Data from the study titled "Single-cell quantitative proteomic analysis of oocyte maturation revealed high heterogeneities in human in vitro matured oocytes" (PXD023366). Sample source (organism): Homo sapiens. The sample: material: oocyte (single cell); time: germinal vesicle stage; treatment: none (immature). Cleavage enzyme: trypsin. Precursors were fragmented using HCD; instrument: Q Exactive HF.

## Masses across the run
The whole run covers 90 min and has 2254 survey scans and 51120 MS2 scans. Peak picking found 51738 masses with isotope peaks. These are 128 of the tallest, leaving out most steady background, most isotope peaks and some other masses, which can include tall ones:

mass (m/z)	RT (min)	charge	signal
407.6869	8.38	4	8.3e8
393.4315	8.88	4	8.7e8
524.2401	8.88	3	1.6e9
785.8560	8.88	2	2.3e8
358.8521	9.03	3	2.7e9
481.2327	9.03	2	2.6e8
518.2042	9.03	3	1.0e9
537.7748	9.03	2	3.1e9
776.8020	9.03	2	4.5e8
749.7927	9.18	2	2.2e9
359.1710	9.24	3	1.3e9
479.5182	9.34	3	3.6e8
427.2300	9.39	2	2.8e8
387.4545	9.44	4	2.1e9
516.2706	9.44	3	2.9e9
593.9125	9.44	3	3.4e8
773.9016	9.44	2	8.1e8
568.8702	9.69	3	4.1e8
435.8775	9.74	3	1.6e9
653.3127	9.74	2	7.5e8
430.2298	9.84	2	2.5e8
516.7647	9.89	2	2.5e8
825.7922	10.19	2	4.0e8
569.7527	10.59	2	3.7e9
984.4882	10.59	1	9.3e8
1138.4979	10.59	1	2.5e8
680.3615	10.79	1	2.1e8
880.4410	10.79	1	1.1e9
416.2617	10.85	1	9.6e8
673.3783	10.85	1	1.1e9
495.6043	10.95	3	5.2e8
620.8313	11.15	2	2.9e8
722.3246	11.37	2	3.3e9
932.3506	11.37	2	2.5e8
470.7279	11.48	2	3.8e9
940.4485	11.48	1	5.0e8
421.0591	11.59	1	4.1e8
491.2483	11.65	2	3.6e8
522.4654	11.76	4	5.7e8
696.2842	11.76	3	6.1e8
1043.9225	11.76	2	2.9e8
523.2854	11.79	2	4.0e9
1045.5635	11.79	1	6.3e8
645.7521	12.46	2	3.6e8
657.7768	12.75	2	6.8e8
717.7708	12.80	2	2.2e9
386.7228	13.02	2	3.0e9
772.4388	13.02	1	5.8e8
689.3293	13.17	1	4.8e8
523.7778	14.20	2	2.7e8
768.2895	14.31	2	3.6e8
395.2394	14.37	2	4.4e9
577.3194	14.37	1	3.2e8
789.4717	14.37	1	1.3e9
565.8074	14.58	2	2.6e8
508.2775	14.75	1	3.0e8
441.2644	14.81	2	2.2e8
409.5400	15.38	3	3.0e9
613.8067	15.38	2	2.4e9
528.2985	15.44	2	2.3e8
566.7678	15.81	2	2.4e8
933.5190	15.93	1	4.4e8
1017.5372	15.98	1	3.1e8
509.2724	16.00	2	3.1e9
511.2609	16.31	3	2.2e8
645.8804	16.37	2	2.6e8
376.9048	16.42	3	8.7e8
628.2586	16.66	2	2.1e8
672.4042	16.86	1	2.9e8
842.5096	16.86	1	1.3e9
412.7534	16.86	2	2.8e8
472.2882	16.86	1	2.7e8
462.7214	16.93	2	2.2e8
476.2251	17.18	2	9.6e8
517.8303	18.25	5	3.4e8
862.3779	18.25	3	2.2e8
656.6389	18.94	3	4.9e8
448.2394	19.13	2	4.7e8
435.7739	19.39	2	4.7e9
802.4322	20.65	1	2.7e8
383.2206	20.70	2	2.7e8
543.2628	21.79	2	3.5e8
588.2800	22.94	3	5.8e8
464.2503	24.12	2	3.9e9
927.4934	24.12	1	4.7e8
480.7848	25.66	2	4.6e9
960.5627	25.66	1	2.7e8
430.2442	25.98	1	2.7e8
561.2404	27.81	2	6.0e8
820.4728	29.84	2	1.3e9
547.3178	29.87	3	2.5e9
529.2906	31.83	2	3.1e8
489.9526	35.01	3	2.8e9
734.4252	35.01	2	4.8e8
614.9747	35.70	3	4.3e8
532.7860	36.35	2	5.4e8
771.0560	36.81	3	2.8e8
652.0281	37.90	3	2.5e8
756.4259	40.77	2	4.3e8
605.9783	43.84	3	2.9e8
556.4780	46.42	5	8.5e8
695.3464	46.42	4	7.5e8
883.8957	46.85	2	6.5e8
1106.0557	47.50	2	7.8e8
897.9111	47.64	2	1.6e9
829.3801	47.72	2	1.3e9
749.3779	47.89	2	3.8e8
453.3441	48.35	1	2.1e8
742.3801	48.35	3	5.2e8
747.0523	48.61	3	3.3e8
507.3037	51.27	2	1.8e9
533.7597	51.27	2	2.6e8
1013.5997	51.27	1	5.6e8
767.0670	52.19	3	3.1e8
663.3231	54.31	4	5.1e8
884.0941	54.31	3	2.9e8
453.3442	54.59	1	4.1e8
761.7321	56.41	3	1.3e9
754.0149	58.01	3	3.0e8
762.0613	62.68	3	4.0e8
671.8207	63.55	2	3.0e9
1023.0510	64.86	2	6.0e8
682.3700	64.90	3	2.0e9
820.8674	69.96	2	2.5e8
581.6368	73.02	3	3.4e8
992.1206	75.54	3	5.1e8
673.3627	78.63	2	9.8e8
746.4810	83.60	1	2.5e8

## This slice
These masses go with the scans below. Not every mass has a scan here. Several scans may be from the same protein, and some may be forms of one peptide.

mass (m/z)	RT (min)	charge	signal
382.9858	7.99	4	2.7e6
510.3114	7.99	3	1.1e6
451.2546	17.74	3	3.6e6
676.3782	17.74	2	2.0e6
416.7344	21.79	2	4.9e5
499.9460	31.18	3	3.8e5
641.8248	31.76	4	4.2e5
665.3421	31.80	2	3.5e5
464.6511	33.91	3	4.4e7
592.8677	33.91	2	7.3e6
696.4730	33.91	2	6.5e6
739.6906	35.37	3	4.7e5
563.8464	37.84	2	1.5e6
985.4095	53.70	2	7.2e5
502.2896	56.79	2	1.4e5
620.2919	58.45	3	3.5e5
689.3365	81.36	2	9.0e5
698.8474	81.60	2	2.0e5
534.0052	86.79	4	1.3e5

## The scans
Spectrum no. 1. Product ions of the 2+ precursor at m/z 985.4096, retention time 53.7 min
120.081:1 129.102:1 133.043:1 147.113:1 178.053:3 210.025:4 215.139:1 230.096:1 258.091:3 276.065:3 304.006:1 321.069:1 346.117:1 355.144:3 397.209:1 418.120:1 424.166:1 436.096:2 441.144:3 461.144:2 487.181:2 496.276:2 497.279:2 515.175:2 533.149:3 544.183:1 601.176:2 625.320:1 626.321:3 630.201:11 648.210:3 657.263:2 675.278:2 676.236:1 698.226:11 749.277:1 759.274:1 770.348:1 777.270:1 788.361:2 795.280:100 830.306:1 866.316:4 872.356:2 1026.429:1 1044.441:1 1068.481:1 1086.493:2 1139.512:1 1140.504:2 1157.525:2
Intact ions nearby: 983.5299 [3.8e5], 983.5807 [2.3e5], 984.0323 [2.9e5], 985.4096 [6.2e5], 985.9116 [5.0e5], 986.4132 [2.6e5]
Marked peaks:
| m/z | ion |
|---|---|
| 441.144 | y3+ +C(+57.02)DF |
| 601.176 | y4+ +C(+57.02) |
| 698.226 | y5+ +P |
| 795.280 | y6+ +P |
| 866.316 | y7+ +A |
| 215.139 | b2+ +LT |
| 788.361 | b7+ |
| 777.270 | y6-H2O+ |
| 770.348 | b7-H2O+ |
| 1086.493 | b11-H2O+ |
| 1157.525 | b12-H2O+ |
| 230.096 | internal PC(+57.02)-CO |
| 258.091 | internal PC(+57.02) |
| 276.065 | internal DC(+57.02) |
| 321.069 | internal C(+57.02)C(+57.02) |
| 346.117 | internal C(+57.02)NA |
| 355.144 | internal PPC(+57.02) |
| 418.120 | internal PC(+57.02)C(+57.02) |
| 436.096 | internal C(+57.02)C(+57.02)D |
| 461.144 | internal DC(+57.02)NA |
| 515.175 | internal PPC(+57.02)C(+57.02) |
| 533.149 | internal PC(+57.02)C(+57.02)D |
| 630.201 | internal PPC(+57.02)C(+57.02)D |
| 120.081 | imm F |
| 133.043 | imm C(cam) |
Shortlist: {"LTIDC(+57.02)NASGATAPPC(+57.02)C(+57.02)DF": "probable"}
From: NACHT, LRR and PYD domains-containing protein 7 (NLRP7, Q8WX94)

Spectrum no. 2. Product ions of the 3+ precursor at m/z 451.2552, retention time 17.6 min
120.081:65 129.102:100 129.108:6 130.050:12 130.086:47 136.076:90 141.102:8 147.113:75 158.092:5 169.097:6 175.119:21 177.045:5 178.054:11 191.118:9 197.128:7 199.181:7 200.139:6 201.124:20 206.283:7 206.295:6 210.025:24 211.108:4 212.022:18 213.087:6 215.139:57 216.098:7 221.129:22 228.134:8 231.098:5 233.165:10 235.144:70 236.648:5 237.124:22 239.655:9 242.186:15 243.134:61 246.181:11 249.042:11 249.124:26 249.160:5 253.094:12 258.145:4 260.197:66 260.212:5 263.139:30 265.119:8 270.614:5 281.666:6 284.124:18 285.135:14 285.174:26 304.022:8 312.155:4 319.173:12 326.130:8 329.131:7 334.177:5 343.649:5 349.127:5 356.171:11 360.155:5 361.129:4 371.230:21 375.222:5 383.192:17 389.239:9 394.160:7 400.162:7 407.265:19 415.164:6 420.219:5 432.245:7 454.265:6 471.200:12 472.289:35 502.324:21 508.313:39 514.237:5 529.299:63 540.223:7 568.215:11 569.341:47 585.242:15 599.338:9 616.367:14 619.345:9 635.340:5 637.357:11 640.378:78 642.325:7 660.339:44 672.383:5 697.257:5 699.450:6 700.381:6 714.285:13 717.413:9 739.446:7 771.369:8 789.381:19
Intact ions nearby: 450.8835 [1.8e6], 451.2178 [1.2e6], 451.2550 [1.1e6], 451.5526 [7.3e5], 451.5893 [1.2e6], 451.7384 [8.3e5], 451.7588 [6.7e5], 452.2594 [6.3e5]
Marked peaks:
| m/z | ion |
|---|---|
| 147.113 | y1+ +K |
| 260.197 | y2+ +I |
| 389.239 | y3+ +E |
| 502.324 | y4+ +L |
| 616.367 | y5+ +N |
| 717.413 | y6+ +T |
| 242.186 | b2+ +LK |
| 635.340 | b5+ +TYE |
| 129.102 | y1-H2O+ |
| 130.086 | y1-NH3+ |
| 371.230 | y3-H2O+ |
| 599.338 | y5-NH3+ |
| 700.381 | y6-NH3+ |
| 394.160 | internal TYE |
| 136.076 | imm Y |
Shortlist: {"LKTYETNLEIK": "secure"}
From: NACHT, LRR and PYD domains-containing protein 7 (NLRP7, Q8WX94)
Likely also present: YVAPPSLR [z=2] - y1+ 175.119, b2+ 263.139, b3+ 334.177, y4+ 472.289, y5+ 569.341, y6+ 640.378, y7+ 739.446

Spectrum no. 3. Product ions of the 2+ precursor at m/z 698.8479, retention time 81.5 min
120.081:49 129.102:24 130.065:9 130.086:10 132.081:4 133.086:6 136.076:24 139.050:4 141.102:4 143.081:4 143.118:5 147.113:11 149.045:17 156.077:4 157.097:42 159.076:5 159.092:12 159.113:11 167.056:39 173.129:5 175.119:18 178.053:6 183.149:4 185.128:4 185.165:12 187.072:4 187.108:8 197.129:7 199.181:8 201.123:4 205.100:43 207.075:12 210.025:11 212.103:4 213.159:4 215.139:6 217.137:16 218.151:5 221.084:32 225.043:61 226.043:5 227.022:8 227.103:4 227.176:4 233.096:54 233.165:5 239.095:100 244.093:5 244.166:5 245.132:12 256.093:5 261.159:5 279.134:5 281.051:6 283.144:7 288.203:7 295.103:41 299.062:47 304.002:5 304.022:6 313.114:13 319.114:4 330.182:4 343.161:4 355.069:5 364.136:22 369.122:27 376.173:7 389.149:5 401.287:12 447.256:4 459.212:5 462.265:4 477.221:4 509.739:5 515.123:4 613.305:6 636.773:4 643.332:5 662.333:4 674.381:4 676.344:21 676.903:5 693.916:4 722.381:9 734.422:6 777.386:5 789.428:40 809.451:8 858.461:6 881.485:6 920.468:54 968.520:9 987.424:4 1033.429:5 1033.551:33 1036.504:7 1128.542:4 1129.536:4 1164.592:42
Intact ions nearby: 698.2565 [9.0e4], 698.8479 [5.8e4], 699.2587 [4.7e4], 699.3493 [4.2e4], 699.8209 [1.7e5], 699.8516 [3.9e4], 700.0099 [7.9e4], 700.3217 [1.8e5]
Marked peaks:
| m/z | ion |
|---|---|
| 175.119 | y1+ +R |
| 288.203 | y2+ +L |
| 401.287 | y3+ +L |
| 676.344 | y5+ +C(+57.02)D |
| 789.428 | y6+ +L |
| 920.468 | y7+ +M |
| 1033.551 | y8+ +L |
| 1164.592 | y9+ +M |
| 233.096 | b2+ +TM |
| 364.136 | b3+ +M |
| 477.221 | b4+ +L |
| 459.212 | b4-H2O+ |
| 205.100 | a2+ |
| 376.173 | internal MML |
| 389.149 | internal LC(+57.02)D |
Shortlist: {"TMMLMLC(+57.02)DLLR": "secure"}
From: NACHT, LRR and PYD domains-containing protein 7 (NLRP7, Q8WX94)

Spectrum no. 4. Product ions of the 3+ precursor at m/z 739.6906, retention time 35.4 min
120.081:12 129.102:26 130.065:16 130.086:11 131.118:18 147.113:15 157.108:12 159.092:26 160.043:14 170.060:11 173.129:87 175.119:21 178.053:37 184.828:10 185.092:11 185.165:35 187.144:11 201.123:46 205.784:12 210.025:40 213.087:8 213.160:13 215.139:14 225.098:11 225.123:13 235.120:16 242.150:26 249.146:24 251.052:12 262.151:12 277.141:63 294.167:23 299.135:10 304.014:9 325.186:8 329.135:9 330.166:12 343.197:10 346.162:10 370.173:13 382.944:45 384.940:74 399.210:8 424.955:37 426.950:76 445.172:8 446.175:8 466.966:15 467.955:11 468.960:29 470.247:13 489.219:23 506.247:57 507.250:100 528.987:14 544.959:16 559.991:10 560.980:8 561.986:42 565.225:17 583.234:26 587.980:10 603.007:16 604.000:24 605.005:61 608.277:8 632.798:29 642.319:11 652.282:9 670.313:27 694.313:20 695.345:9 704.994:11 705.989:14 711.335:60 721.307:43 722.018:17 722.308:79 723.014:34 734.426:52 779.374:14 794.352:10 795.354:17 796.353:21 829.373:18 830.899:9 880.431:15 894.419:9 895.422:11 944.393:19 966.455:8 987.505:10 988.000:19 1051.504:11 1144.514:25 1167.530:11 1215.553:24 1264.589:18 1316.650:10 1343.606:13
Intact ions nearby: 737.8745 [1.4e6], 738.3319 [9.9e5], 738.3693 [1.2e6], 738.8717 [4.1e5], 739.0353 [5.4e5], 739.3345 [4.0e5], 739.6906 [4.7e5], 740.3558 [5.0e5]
Marked peaks:
| m/z | ion |
|---|---|
| 175.119 | y1+ +R |
| 262.151 | y2+ +S |
| 399.210 | y3+ +H |
| 470.247 | y4+ +A |
| 829.373 | y7+ +AC(+57.02)Q |
| 944.393 | y8+ +D |
| 1144.514 | y10+ +SL |
| 1215.553 | y11+ +A |
| 608.277 | y11++ |
| 1343.606 | y12+ +Q |
| 779.374 | y14++ +TL |
| 201.123 | b2+ +SL |
| 330.166 | b3+ +E |
| 157.108 | y1-H2O+ |
| 173.129 | a2+ |
Shortlist: {"SLEASTATLQASLDAC(+57.02)QAHSR": "probable"}
From: Centrosome-associated protein CEP250 (CEP250, Q9BV73)

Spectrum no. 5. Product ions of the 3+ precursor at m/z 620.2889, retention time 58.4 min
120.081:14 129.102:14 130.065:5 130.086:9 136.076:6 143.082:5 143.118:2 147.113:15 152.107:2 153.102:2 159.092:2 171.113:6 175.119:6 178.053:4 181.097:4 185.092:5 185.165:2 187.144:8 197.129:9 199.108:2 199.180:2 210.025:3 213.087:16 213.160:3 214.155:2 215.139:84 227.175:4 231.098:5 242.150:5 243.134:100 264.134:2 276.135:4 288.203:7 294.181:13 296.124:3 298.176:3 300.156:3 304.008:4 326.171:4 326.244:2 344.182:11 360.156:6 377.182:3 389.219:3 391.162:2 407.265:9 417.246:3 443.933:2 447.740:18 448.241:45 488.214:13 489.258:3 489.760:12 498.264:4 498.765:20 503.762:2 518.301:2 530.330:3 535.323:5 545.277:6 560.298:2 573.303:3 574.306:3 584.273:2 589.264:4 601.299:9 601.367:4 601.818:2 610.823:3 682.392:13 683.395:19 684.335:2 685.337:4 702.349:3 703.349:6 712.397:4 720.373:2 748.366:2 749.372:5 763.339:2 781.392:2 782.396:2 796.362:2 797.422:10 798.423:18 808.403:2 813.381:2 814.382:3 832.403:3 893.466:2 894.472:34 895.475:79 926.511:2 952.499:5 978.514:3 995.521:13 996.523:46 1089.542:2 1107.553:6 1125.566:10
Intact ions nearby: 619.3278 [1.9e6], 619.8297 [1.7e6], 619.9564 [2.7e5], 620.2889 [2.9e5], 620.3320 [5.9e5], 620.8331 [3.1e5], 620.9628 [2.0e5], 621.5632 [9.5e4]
Marked peaks: -
Shortlist: none found

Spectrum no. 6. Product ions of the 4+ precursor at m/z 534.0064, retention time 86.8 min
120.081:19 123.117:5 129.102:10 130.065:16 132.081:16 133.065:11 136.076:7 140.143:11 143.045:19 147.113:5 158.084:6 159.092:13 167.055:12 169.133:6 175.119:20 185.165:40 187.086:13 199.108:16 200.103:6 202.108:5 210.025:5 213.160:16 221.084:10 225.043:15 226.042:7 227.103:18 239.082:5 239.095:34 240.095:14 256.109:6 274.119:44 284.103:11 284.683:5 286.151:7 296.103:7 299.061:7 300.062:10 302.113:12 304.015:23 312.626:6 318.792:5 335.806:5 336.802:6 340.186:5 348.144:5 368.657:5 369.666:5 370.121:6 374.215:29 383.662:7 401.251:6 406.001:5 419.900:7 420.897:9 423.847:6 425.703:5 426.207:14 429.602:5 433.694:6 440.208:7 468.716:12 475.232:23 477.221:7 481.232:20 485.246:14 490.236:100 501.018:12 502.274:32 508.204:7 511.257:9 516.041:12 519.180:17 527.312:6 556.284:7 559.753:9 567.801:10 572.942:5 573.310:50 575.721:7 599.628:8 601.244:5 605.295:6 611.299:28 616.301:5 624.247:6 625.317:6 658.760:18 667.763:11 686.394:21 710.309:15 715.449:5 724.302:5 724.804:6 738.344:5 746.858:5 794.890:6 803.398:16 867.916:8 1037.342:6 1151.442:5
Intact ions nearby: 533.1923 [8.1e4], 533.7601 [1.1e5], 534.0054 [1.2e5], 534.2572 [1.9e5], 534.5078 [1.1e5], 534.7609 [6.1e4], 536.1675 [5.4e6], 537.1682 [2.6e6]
Marked peaks: -
Shortlist: unidentified

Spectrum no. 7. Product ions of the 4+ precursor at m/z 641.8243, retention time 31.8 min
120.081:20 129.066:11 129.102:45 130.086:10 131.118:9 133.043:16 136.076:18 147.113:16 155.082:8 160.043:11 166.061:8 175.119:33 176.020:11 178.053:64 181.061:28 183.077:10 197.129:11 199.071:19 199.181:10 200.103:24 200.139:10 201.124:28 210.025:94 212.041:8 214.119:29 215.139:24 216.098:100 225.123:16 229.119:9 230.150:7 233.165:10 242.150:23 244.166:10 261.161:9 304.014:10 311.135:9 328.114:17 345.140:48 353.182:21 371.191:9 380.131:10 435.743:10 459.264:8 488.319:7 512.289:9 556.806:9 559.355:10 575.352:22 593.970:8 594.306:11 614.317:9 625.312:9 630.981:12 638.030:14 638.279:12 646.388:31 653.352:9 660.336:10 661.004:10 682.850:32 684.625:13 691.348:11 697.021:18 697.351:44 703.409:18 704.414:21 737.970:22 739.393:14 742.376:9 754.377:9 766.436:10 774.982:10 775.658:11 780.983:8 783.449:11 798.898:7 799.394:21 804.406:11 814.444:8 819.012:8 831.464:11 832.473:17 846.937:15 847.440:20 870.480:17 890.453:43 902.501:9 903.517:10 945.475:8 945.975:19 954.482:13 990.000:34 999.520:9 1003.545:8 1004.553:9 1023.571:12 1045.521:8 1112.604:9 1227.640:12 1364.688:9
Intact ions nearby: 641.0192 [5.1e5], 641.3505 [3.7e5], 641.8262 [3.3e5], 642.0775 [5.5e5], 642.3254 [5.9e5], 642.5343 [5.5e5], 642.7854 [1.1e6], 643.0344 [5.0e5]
Marked peaks:
| m/z | ion |
|---|---|
| 175.119 | y1+ +R |
| 559.355 | y5+ |
| 646.388 | y6+ +S |
| 783.449 | y7+ +H |
| 870.480 | y8+ +S |
| 435.743 | y8++ |
| 999.520 | y9+ +E |
| 1112.604 | y10+ +L |
| 556.806 | y10++ |
| 1227.640 | y11+ +D |
| 614.317 | y11++ |
| 1364.688 | y12+ +H |
| 682.850 | y12++ |
| 739.393 | y13++ +I |
| 846.937 | y15++ +SQ |
| 890.453 | y16++ +S |
| 593.970 | y16+++ |
| 954.482 | y17++ +Q |
| 990.000 | y18++ +A |
| 660.336 | y18+++ |
| 216.098 | b2+ +SQ |
| 345.140 | b3+ +E |
| 945.475 | y17-H2O++ |
| 945.975 | y17-NH3++ |
| 1045.521 | y19-NH3++ |
| 199.071 | b2-NH3+ |
| 328.114 | b3-NH3+ |
| 353.182 | internal QEL-H2O |
| 371.191 | internal QEL |
| 594.306 | y16+++ isotope |
| 847.440 | y15++ isotope |
Shortlist: {"SQELQAQSSQIHDLESHSTVLAR": "secure"}
From: Centrosome-associated protein CEP250 (CEP250, Q9BV73)

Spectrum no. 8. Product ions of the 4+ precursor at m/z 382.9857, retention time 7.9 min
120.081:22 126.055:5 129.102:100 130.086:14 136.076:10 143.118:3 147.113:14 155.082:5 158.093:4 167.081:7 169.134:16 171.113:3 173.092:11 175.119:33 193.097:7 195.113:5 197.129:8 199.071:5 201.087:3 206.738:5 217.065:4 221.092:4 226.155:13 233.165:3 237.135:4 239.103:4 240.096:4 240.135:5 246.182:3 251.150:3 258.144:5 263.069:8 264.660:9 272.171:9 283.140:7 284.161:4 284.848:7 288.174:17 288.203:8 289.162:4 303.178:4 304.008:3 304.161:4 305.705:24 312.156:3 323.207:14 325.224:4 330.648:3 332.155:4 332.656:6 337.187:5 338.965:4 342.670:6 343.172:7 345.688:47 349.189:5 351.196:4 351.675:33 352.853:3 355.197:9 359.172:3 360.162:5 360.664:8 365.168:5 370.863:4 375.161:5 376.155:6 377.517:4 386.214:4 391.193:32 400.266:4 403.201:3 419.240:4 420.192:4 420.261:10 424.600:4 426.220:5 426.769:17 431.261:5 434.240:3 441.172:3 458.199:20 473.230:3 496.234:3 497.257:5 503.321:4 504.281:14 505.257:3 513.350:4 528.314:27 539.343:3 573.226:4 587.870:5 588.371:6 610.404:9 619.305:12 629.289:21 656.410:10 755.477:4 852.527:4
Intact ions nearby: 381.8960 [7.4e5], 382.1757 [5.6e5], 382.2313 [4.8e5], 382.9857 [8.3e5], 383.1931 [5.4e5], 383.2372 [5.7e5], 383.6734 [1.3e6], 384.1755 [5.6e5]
Marked peaks:
| m/z | ion |
|---|---|
| 147.113 | y1+ +K |
| 246.182 | y2+ +V |
| 431.261 | y4+ +GQ |
| 528.314 | y5+ +P |
| 264.660 | y5++ |
| 656.410 | y6+ +K |
| 755.477 | y7+ +V |
| 852.527 | y8+ +P |
| 426.769 | y8++ |
| 284.848 | y8+++ |
| 539.343 | y10++ +PK |
| 587.870 | y11++ +P |
| 424.600 | y12+++ +P |
| 258.144 | b2+ +(+42.01)-SK |
| 355.197 | b3+ +P |
| 129.102 | y1-H2O+ |
| 130.086 | y1-NH3+ |
| 240.135 | b2-H2O+ |
| 337.187 | b3-H2O+ |
| 434.240 | b4-H2O+ |
| 588.371 | y11++ isotope |
Shortlist: {"(+42.01)-SKPPPKPVKPGQVK": "secure"}
From: Osteoclast-stimulating factor 1 (OSTF1, Q92882)

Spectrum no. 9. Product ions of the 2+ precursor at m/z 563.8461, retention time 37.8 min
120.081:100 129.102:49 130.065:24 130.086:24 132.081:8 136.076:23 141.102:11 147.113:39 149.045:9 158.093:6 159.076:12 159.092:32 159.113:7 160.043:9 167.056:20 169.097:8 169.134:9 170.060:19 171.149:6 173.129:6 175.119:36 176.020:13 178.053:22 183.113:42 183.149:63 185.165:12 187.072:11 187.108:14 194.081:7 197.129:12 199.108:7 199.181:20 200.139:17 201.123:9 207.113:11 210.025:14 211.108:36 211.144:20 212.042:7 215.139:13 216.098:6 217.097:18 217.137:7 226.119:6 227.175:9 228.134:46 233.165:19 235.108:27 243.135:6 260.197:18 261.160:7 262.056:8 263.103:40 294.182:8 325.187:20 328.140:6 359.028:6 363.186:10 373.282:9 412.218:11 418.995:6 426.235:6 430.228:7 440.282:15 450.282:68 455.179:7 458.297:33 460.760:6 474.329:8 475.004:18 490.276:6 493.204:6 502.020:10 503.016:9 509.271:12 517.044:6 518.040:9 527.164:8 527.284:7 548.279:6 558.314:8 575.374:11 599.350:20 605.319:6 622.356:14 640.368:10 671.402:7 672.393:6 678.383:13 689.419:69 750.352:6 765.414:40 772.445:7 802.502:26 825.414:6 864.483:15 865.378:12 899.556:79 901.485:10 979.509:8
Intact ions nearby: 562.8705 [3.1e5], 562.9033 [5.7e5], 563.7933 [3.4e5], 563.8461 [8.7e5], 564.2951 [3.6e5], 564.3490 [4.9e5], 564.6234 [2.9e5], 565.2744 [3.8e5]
Marked peaks:
| m/z | ion |
|---|---|
| 147.113 | y1+ +K |
| 260.197 | y2+ +L |
| 373.282 | y3+ +L |
| 474.329 | y4+ +T |
| 575.374 | y5+ +T |
| 689.419 | y6+ +N |
| 802.502 | y7+ +I |
| 899.556 | y8+ +P |
| 450.282 | y8++ |
| 228.134 | b2+ +LN |
| 325.187 | b3+ +P |
| 129.102 | y1-H2O+ |
| 130.086 | y1-NH3+ |
| 671.402 | y6-H2O+ |
| 672.393 | y6-NH3+ |
| 211.108 | b2-NH3+ |
| 200.139 | a2+ |
| 426.235 | internal PINT |
| 430.228 | internal INTT |
| 527.284 | internal PINTT |
| 640.368 | internal PINTTL |
Shortlist: {"LNPINTTLLK": "secure"}
From: Protein NDRG3 (NDRG3, Q9UGV2)
Likely also present: FDVSGYPTIK [z=2] - b2+ 263.103, y4+ 458.297, y6+ 678.383, y7+ 765.414, y8+ 864.483, y9+ 979.509

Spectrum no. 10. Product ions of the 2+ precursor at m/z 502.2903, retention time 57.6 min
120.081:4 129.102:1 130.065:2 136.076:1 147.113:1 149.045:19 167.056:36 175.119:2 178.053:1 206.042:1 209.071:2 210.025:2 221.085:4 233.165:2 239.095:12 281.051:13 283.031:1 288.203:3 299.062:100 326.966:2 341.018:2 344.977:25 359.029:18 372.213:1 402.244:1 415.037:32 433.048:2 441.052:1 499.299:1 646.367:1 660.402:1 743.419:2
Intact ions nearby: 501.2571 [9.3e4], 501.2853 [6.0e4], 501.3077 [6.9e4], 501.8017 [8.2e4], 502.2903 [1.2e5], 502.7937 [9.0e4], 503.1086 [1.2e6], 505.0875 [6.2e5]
Marked peaks:
| m/z | ion |
|---|---|
| 175.119 | y1+ +R |
| 499.299 | y4+ +LNP |
| 646.367 | y5+ +F |
| 743.419 | y6+ +P |
| 372.213 | y6++ |
| 233.165 | a2+ |
| 120.081 | imm F |
Shortlist: {"FIPFLNPR": "probable"}
From: NACHT, LRR and PYD domains-containing protein 7 (NLRP7, Q8WX94)

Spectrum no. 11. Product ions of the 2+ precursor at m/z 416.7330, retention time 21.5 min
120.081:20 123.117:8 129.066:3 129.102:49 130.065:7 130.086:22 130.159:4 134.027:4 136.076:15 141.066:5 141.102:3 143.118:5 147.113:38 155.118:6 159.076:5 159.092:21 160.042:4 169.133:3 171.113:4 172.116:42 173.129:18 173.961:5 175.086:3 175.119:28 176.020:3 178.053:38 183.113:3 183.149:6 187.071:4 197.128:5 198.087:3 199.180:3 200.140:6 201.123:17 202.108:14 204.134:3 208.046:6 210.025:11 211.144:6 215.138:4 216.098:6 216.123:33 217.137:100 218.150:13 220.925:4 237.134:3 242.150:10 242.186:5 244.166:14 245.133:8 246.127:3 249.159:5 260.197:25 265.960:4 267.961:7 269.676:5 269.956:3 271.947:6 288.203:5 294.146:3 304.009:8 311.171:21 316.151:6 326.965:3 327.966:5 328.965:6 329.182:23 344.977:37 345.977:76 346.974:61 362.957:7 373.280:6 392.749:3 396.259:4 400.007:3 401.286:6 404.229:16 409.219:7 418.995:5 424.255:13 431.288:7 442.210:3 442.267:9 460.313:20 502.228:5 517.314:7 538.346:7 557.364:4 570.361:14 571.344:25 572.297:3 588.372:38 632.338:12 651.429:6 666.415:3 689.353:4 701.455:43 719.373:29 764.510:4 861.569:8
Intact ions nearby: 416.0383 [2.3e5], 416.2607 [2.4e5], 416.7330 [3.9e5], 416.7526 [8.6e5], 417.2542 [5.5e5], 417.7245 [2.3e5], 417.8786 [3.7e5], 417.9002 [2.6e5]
Marked peaks:
| m/z | ion |
|---|---|
| 147.113 | y1+ +K |
| 218.150 | y2+ +A |
| 404.229 | y3+ +W |
| 517.314 | y4+ +I |
| 632.338 | y5+ +D |
| 719.373 | y6+ +S |
| 201.123 | b2+ +LS |
| 316.151 | b3+ +D |
| 129.102 | y1-H2O+ |
| 130.086 | y1-NH3+ |
| 200.140 | y2-H2O+ |
| 183.113 | b2-H2O+ |
| 173.129 | a2+ |
| 159.092 | imm W |
Shortlist: {"LSDIWAK": "favoured", "ISDWALK": "outside chance"}
The evidence is split between these peptides.
Likely also present: MLQSIIK [z=2] - b2+ 245.133, y2+ 260.197, y3+ 373.280, y4+ 460.313, y5+ 588.372, y6+ 701.455

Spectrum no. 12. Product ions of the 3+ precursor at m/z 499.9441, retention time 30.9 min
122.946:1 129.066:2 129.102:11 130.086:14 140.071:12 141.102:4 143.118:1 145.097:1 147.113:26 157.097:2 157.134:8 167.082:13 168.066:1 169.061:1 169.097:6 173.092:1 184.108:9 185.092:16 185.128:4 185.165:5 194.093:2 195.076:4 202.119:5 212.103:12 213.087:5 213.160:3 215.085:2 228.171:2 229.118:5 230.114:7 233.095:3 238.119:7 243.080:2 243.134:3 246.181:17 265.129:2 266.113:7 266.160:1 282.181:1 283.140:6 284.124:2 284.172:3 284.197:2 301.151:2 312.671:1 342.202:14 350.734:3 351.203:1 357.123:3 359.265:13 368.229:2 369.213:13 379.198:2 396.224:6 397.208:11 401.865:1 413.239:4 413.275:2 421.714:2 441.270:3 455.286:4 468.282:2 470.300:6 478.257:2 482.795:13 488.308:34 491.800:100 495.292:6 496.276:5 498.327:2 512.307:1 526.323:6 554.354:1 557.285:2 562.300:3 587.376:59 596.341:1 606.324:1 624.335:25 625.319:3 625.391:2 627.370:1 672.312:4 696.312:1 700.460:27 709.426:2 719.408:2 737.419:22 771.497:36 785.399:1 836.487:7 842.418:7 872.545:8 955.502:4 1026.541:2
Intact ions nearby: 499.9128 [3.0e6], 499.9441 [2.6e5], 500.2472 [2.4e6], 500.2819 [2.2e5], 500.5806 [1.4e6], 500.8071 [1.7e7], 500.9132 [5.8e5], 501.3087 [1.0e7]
Marked peaks:
| m/z | ion |
|---|---|
| 785.399 | y6+ |
| 842.418 | y7+ +G |
| 421.714 | y7++ |
| 955.502 | y8+ +L |
| 478.257 | y8++ |
| 1026.541 | y9+ +A |
| 557.285 | y10++ +S |
Shortlist: {"SALLSALGMSTYKR": "uncertain"}
From: Endothelin-converting enzyme 1 (ECE1, P42892), if the peptide is right

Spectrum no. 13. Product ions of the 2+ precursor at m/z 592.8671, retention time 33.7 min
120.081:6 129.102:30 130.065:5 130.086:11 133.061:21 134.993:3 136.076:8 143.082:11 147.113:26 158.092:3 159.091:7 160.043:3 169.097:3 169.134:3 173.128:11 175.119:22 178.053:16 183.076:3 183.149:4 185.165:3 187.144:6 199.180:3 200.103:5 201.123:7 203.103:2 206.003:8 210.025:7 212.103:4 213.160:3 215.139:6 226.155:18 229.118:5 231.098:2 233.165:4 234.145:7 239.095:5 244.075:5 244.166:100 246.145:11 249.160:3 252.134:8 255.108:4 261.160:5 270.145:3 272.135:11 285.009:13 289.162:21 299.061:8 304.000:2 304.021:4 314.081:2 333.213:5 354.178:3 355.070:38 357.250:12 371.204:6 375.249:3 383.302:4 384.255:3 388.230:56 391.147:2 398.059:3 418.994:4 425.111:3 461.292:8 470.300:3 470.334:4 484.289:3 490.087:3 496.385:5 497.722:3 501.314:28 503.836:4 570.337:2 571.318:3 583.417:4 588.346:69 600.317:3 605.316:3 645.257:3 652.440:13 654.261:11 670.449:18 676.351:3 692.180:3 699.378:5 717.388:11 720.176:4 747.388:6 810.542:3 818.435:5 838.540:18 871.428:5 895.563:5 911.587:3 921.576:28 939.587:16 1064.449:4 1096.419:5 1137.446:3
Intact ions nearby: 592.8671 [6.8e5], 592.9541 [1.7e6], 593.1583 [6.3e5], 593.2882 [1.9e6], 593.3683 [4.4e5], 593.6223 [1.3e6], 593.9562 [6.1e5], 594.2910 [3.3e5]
Marked peaks:
| m/z | ion |
|---|---|
| 147.113 | y1+ +K |
| 244.166 | y2+ +P |
| 357.250 | y3+ +L |
| 470.334 | y4+ +I |
| 583.417 | y5+ +L |
| 810.542 | y7+ +QV |
| 939.587 | y8+ +Q(+0.98) |
| 470.300 | y8++ |
| 129.102 | y1-H2O+ |
| 130.086 | y1-NH3+ |
| 226.155 | y2-H2O+ |
Shortlist: {"IMQ(+0.98)QVLILPK with an M+1 precursor": "favoured", "IMQQVLILPK with an M+2 precursor": "outside chance"}
Either deamidation, or the instrument picked a heavier isotope.
From: Uncharacterized bromodomain-containing protein 10 (BRD10, Q5HYC2)

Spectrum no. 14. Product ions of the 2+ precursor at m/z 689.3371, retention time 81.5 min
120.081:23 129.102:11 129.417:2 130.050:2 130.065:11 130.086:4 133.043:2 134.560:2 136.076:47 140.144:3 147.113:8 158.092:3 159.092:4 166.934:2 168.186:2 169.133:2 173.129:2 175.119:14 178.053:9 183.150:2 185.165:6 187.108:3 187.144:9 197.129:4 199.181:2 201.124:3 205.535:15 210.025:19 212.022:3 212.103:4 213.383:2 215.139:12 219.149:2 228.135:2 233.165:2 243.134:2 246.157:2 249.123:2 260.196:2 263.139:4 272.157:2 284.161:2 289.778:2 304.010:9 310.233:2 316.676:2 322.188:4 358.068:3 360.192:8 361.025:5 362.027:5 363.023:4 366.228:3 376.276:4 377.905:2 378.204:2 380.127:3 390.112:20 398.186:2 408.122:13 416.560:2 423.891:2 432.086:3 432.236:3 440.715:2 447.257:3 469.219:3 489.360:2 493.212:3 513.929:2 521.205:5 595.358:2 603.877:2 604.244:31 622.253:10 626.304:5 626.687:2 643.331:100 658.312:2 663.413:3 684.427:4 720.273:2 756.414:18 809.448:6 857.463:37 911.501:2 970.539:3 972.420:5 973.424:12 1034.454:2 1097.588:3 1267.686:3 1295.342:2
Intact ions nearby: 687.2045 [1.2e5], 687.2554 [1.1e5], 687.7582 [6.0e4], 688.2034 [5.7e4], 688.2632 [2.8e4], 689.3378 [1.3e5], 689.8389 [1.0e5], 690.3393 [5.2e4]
Marked peaks:
| m/z | ion |
|---|---|
| 175.119 | y1+ +R |
| 246.157 | y2+ +A |
| 432.236 | y3+ +W |
| 643.331 | y5+ +PN |
| 756.414 | y6+ +I |
| 857.463 | y7+ +T |
| 970.539 | y8+ +L |
| 408.122 | b3+ +C(+39.99)TY |
| 521.205 | b4+ +L |
| 622.253 | b5+ +T |
| 158.092 | y1-NH3+ |
| 626.304 | y5-NH3+ |
| 390.112 | b3-H2O+ |
| 604.244 | b5-H2O+ |
| 380.127 | a3+ |
| 493.212 | a4+ |
| 187.144 | internal LT-CO |
| 197.129 | internal LT-H2O |
| 212.103 | internal PN |
| 215.139 | internal LT |
| 360.192 | internal TYL-H2O |
| 378.204 | internal TYL |
| 398.186 | internal PNW |
| 469.219 | internal PNWA |
| 136.076 | imm Y |
| 159.092 | imm W |
Shortlist: {"C(+39.99)TYLTIPNWAR": "favoured"}
From: NACHT, LRR and PYD domains-containing protein 7 (NLRP7, Q8WX94), if the peptide is right

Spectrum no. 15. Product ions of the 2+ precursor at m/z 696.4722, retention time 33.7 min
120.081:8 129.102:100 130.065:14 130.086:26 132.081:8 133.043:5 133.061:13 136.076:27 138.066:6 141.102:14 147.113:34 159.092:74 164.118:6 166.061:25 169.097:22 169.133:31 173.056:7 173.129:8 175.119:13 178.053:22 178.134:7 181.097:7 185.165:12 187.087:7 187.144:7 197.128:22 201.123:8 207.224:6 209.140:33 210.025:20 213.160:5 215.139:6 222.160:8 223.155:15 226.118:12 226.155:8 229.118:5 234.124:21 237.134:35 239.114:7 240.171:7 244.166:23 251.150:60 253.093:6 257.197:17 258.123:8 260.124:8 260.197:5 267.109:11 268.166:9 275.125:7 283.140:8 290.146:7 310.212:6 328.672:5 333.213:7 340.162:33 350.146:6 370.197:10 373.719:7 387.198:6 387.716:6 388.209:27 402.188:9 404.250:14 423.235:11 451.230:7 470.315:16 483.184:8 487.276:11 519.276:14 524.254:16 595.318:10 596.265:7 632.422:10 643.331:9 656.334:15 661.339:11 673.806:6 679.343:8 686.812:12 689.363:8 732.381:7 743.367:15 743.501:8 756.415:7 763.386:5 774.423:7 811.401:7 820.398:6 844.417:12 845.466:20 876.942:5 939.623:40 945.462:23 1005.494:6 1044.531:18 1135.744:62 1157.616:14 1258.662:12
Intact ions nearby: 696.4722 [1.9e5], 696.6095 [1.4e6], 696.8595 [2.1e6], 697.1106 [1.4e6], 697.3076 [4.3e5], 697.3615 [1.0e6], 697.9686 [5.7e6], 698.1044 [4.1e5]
Marked peaks:
| m/z | ion |
|---|---|
| 147.113 | y1+ +K |
| 260.197 | y2+ +L |
| 743.501 | y7+ |
| 939.623 | y9+ +PV |
| 470.315 | y9++ |
| 1135.744 | y11+ +PV |
| 632.422 | y12++ +K |
| 257.197 | b2+ +KK |
| 129.102 | y1-H2O+ |
| 130.086 | y1-NH3+ |
| 240.171 | b2-NH3+ |
Shortlist: {"KKPVPVLLGSLLK": "secure"}
From: NACHT, LRR and PYD domains-containing protein 7 (NLRP7, Q8WX94)

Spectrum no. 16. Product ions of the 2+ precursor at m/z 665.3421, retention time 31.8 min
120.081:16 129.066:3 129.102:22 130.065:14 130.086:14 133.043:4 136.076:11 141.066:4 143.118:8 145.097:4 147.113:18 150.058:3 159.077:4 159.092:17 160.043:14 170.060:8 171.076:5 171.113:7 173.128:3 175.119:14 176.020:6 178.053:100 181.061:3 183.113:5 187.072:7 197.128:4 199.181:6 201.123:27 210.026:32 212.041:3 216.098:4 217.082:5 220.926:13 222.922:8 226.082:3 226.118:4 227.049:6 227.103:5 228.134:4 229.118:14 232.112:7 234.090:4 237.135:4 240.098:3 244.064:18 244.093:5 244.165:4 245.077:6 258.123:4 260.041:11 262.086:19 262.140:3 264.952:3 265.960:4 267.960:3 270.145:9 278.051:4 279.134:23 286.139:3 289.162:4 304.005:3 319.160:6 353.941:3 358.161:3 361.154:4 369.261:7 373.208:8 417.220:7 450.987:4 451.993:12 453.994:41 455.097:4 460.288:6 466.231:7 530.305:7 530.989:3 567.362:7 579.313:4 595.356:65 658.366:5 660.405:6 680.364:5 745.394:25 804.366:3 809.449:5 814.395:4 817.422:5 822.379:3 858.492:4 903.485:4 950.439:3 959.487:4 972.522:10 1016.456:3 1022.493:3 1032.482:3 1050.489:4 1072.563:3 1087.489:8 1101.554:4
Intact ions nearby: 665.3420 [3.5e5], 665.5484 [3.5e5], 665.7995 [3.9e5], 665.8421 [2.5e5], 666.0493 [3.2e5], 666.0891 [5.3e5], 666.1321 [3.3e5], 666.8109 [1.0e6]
Marked peaks:
| m/z | ion |
|---|---|
| 175.119 | y1+ +R |
| 289.162 | y2+ +N |
| 417.220 | y3+ +Q |
| 530.305 | y4+ +I |
| 658.366 | y5+ +Q |
| 745.394 | y6+ +S |
| 972.522 | y8+ +NL |
| 229.118 | b2+ +DL |
| 358.161 | b3+ +E |
| 201.123 | a2+ |
Shortlist: {"DLENLSQIQNR": "probable"}
From: Antiviral innate immune response receptor RIG-I (RIGI, O95786)

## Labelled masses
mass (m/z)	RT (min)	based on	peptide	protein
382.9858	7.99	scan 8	(+42.01)-SKPPPKPVKPGQVK	OSTF1
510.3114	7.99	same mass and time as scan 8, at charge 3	(+42.01)-SKPPPKPVKPGQVK	OSTF1
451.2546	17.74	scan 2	LKTYETNLEIK	NLRP7
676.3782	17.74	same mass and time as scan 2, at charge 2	LKTYETNLEIK	NLRP7
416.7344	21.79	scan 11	LSDIWAK (uncertain)	-
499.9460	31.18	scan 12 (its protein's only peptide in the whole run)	SALLSALGMSTYKR (uncertain)	ECE1, if the peptide is right (rests on one peptide)
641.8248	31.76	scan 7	SQELQAQSSQIHDLESHSTVLAR	CEP250
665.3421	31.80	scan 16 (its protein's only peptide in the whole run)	DLENLSQIQNR	RIGI (rests on one peptide)
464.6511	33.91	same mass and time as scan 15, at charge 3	KKPVPVLLGSLLK	NLRP7
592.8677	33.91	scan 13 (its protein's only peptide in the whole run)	IMQ(+0.98)QVLILPK with an M+1 precursor (uncertain)	BRD10 (rests on one peptide)
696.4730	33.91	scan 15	KKPVPVLLGSLLK	NLRP7
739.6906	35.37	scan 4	SLEASTATLQASLDAC(+57.02)QAHSR	CEP250
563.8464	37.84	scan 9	LNPINTTLLK	NDRG3
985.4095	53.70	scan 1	LTIDC(+57.02)NASGATAPPC(+57.02)C(+57.02)DF	NLRP7
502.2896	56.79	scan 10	FIPFLNPR	NLRP7
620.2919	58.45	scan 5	unknown	-
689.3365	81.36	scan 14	C(+39.99)TYLTIPNWAR (uncertain)	NLRP7, if the peptide is right
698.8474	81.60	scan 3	TMMLMLC(+57.02)DLLR	NLRP7
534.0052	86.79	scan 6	unknown	-

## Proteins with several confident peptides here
- Scans 1, 2, 3, 10 and 15: 5 peptides of NACHT, LRR and PYD domains-containing protein 7 (NLRP7, Q8WX94). These scans cover residues 157-164, 276-288, 747-757, 938-948 and 961-978 of its 980 residues. Scan 14 may belong here too.
- Scans 4 and 7: 2 peptides of Centrosome-associated protein CEP250 (CEP250, Q9BV73). These scans cover residues 1601-1623 and 1993-2013 of its 2442 residues.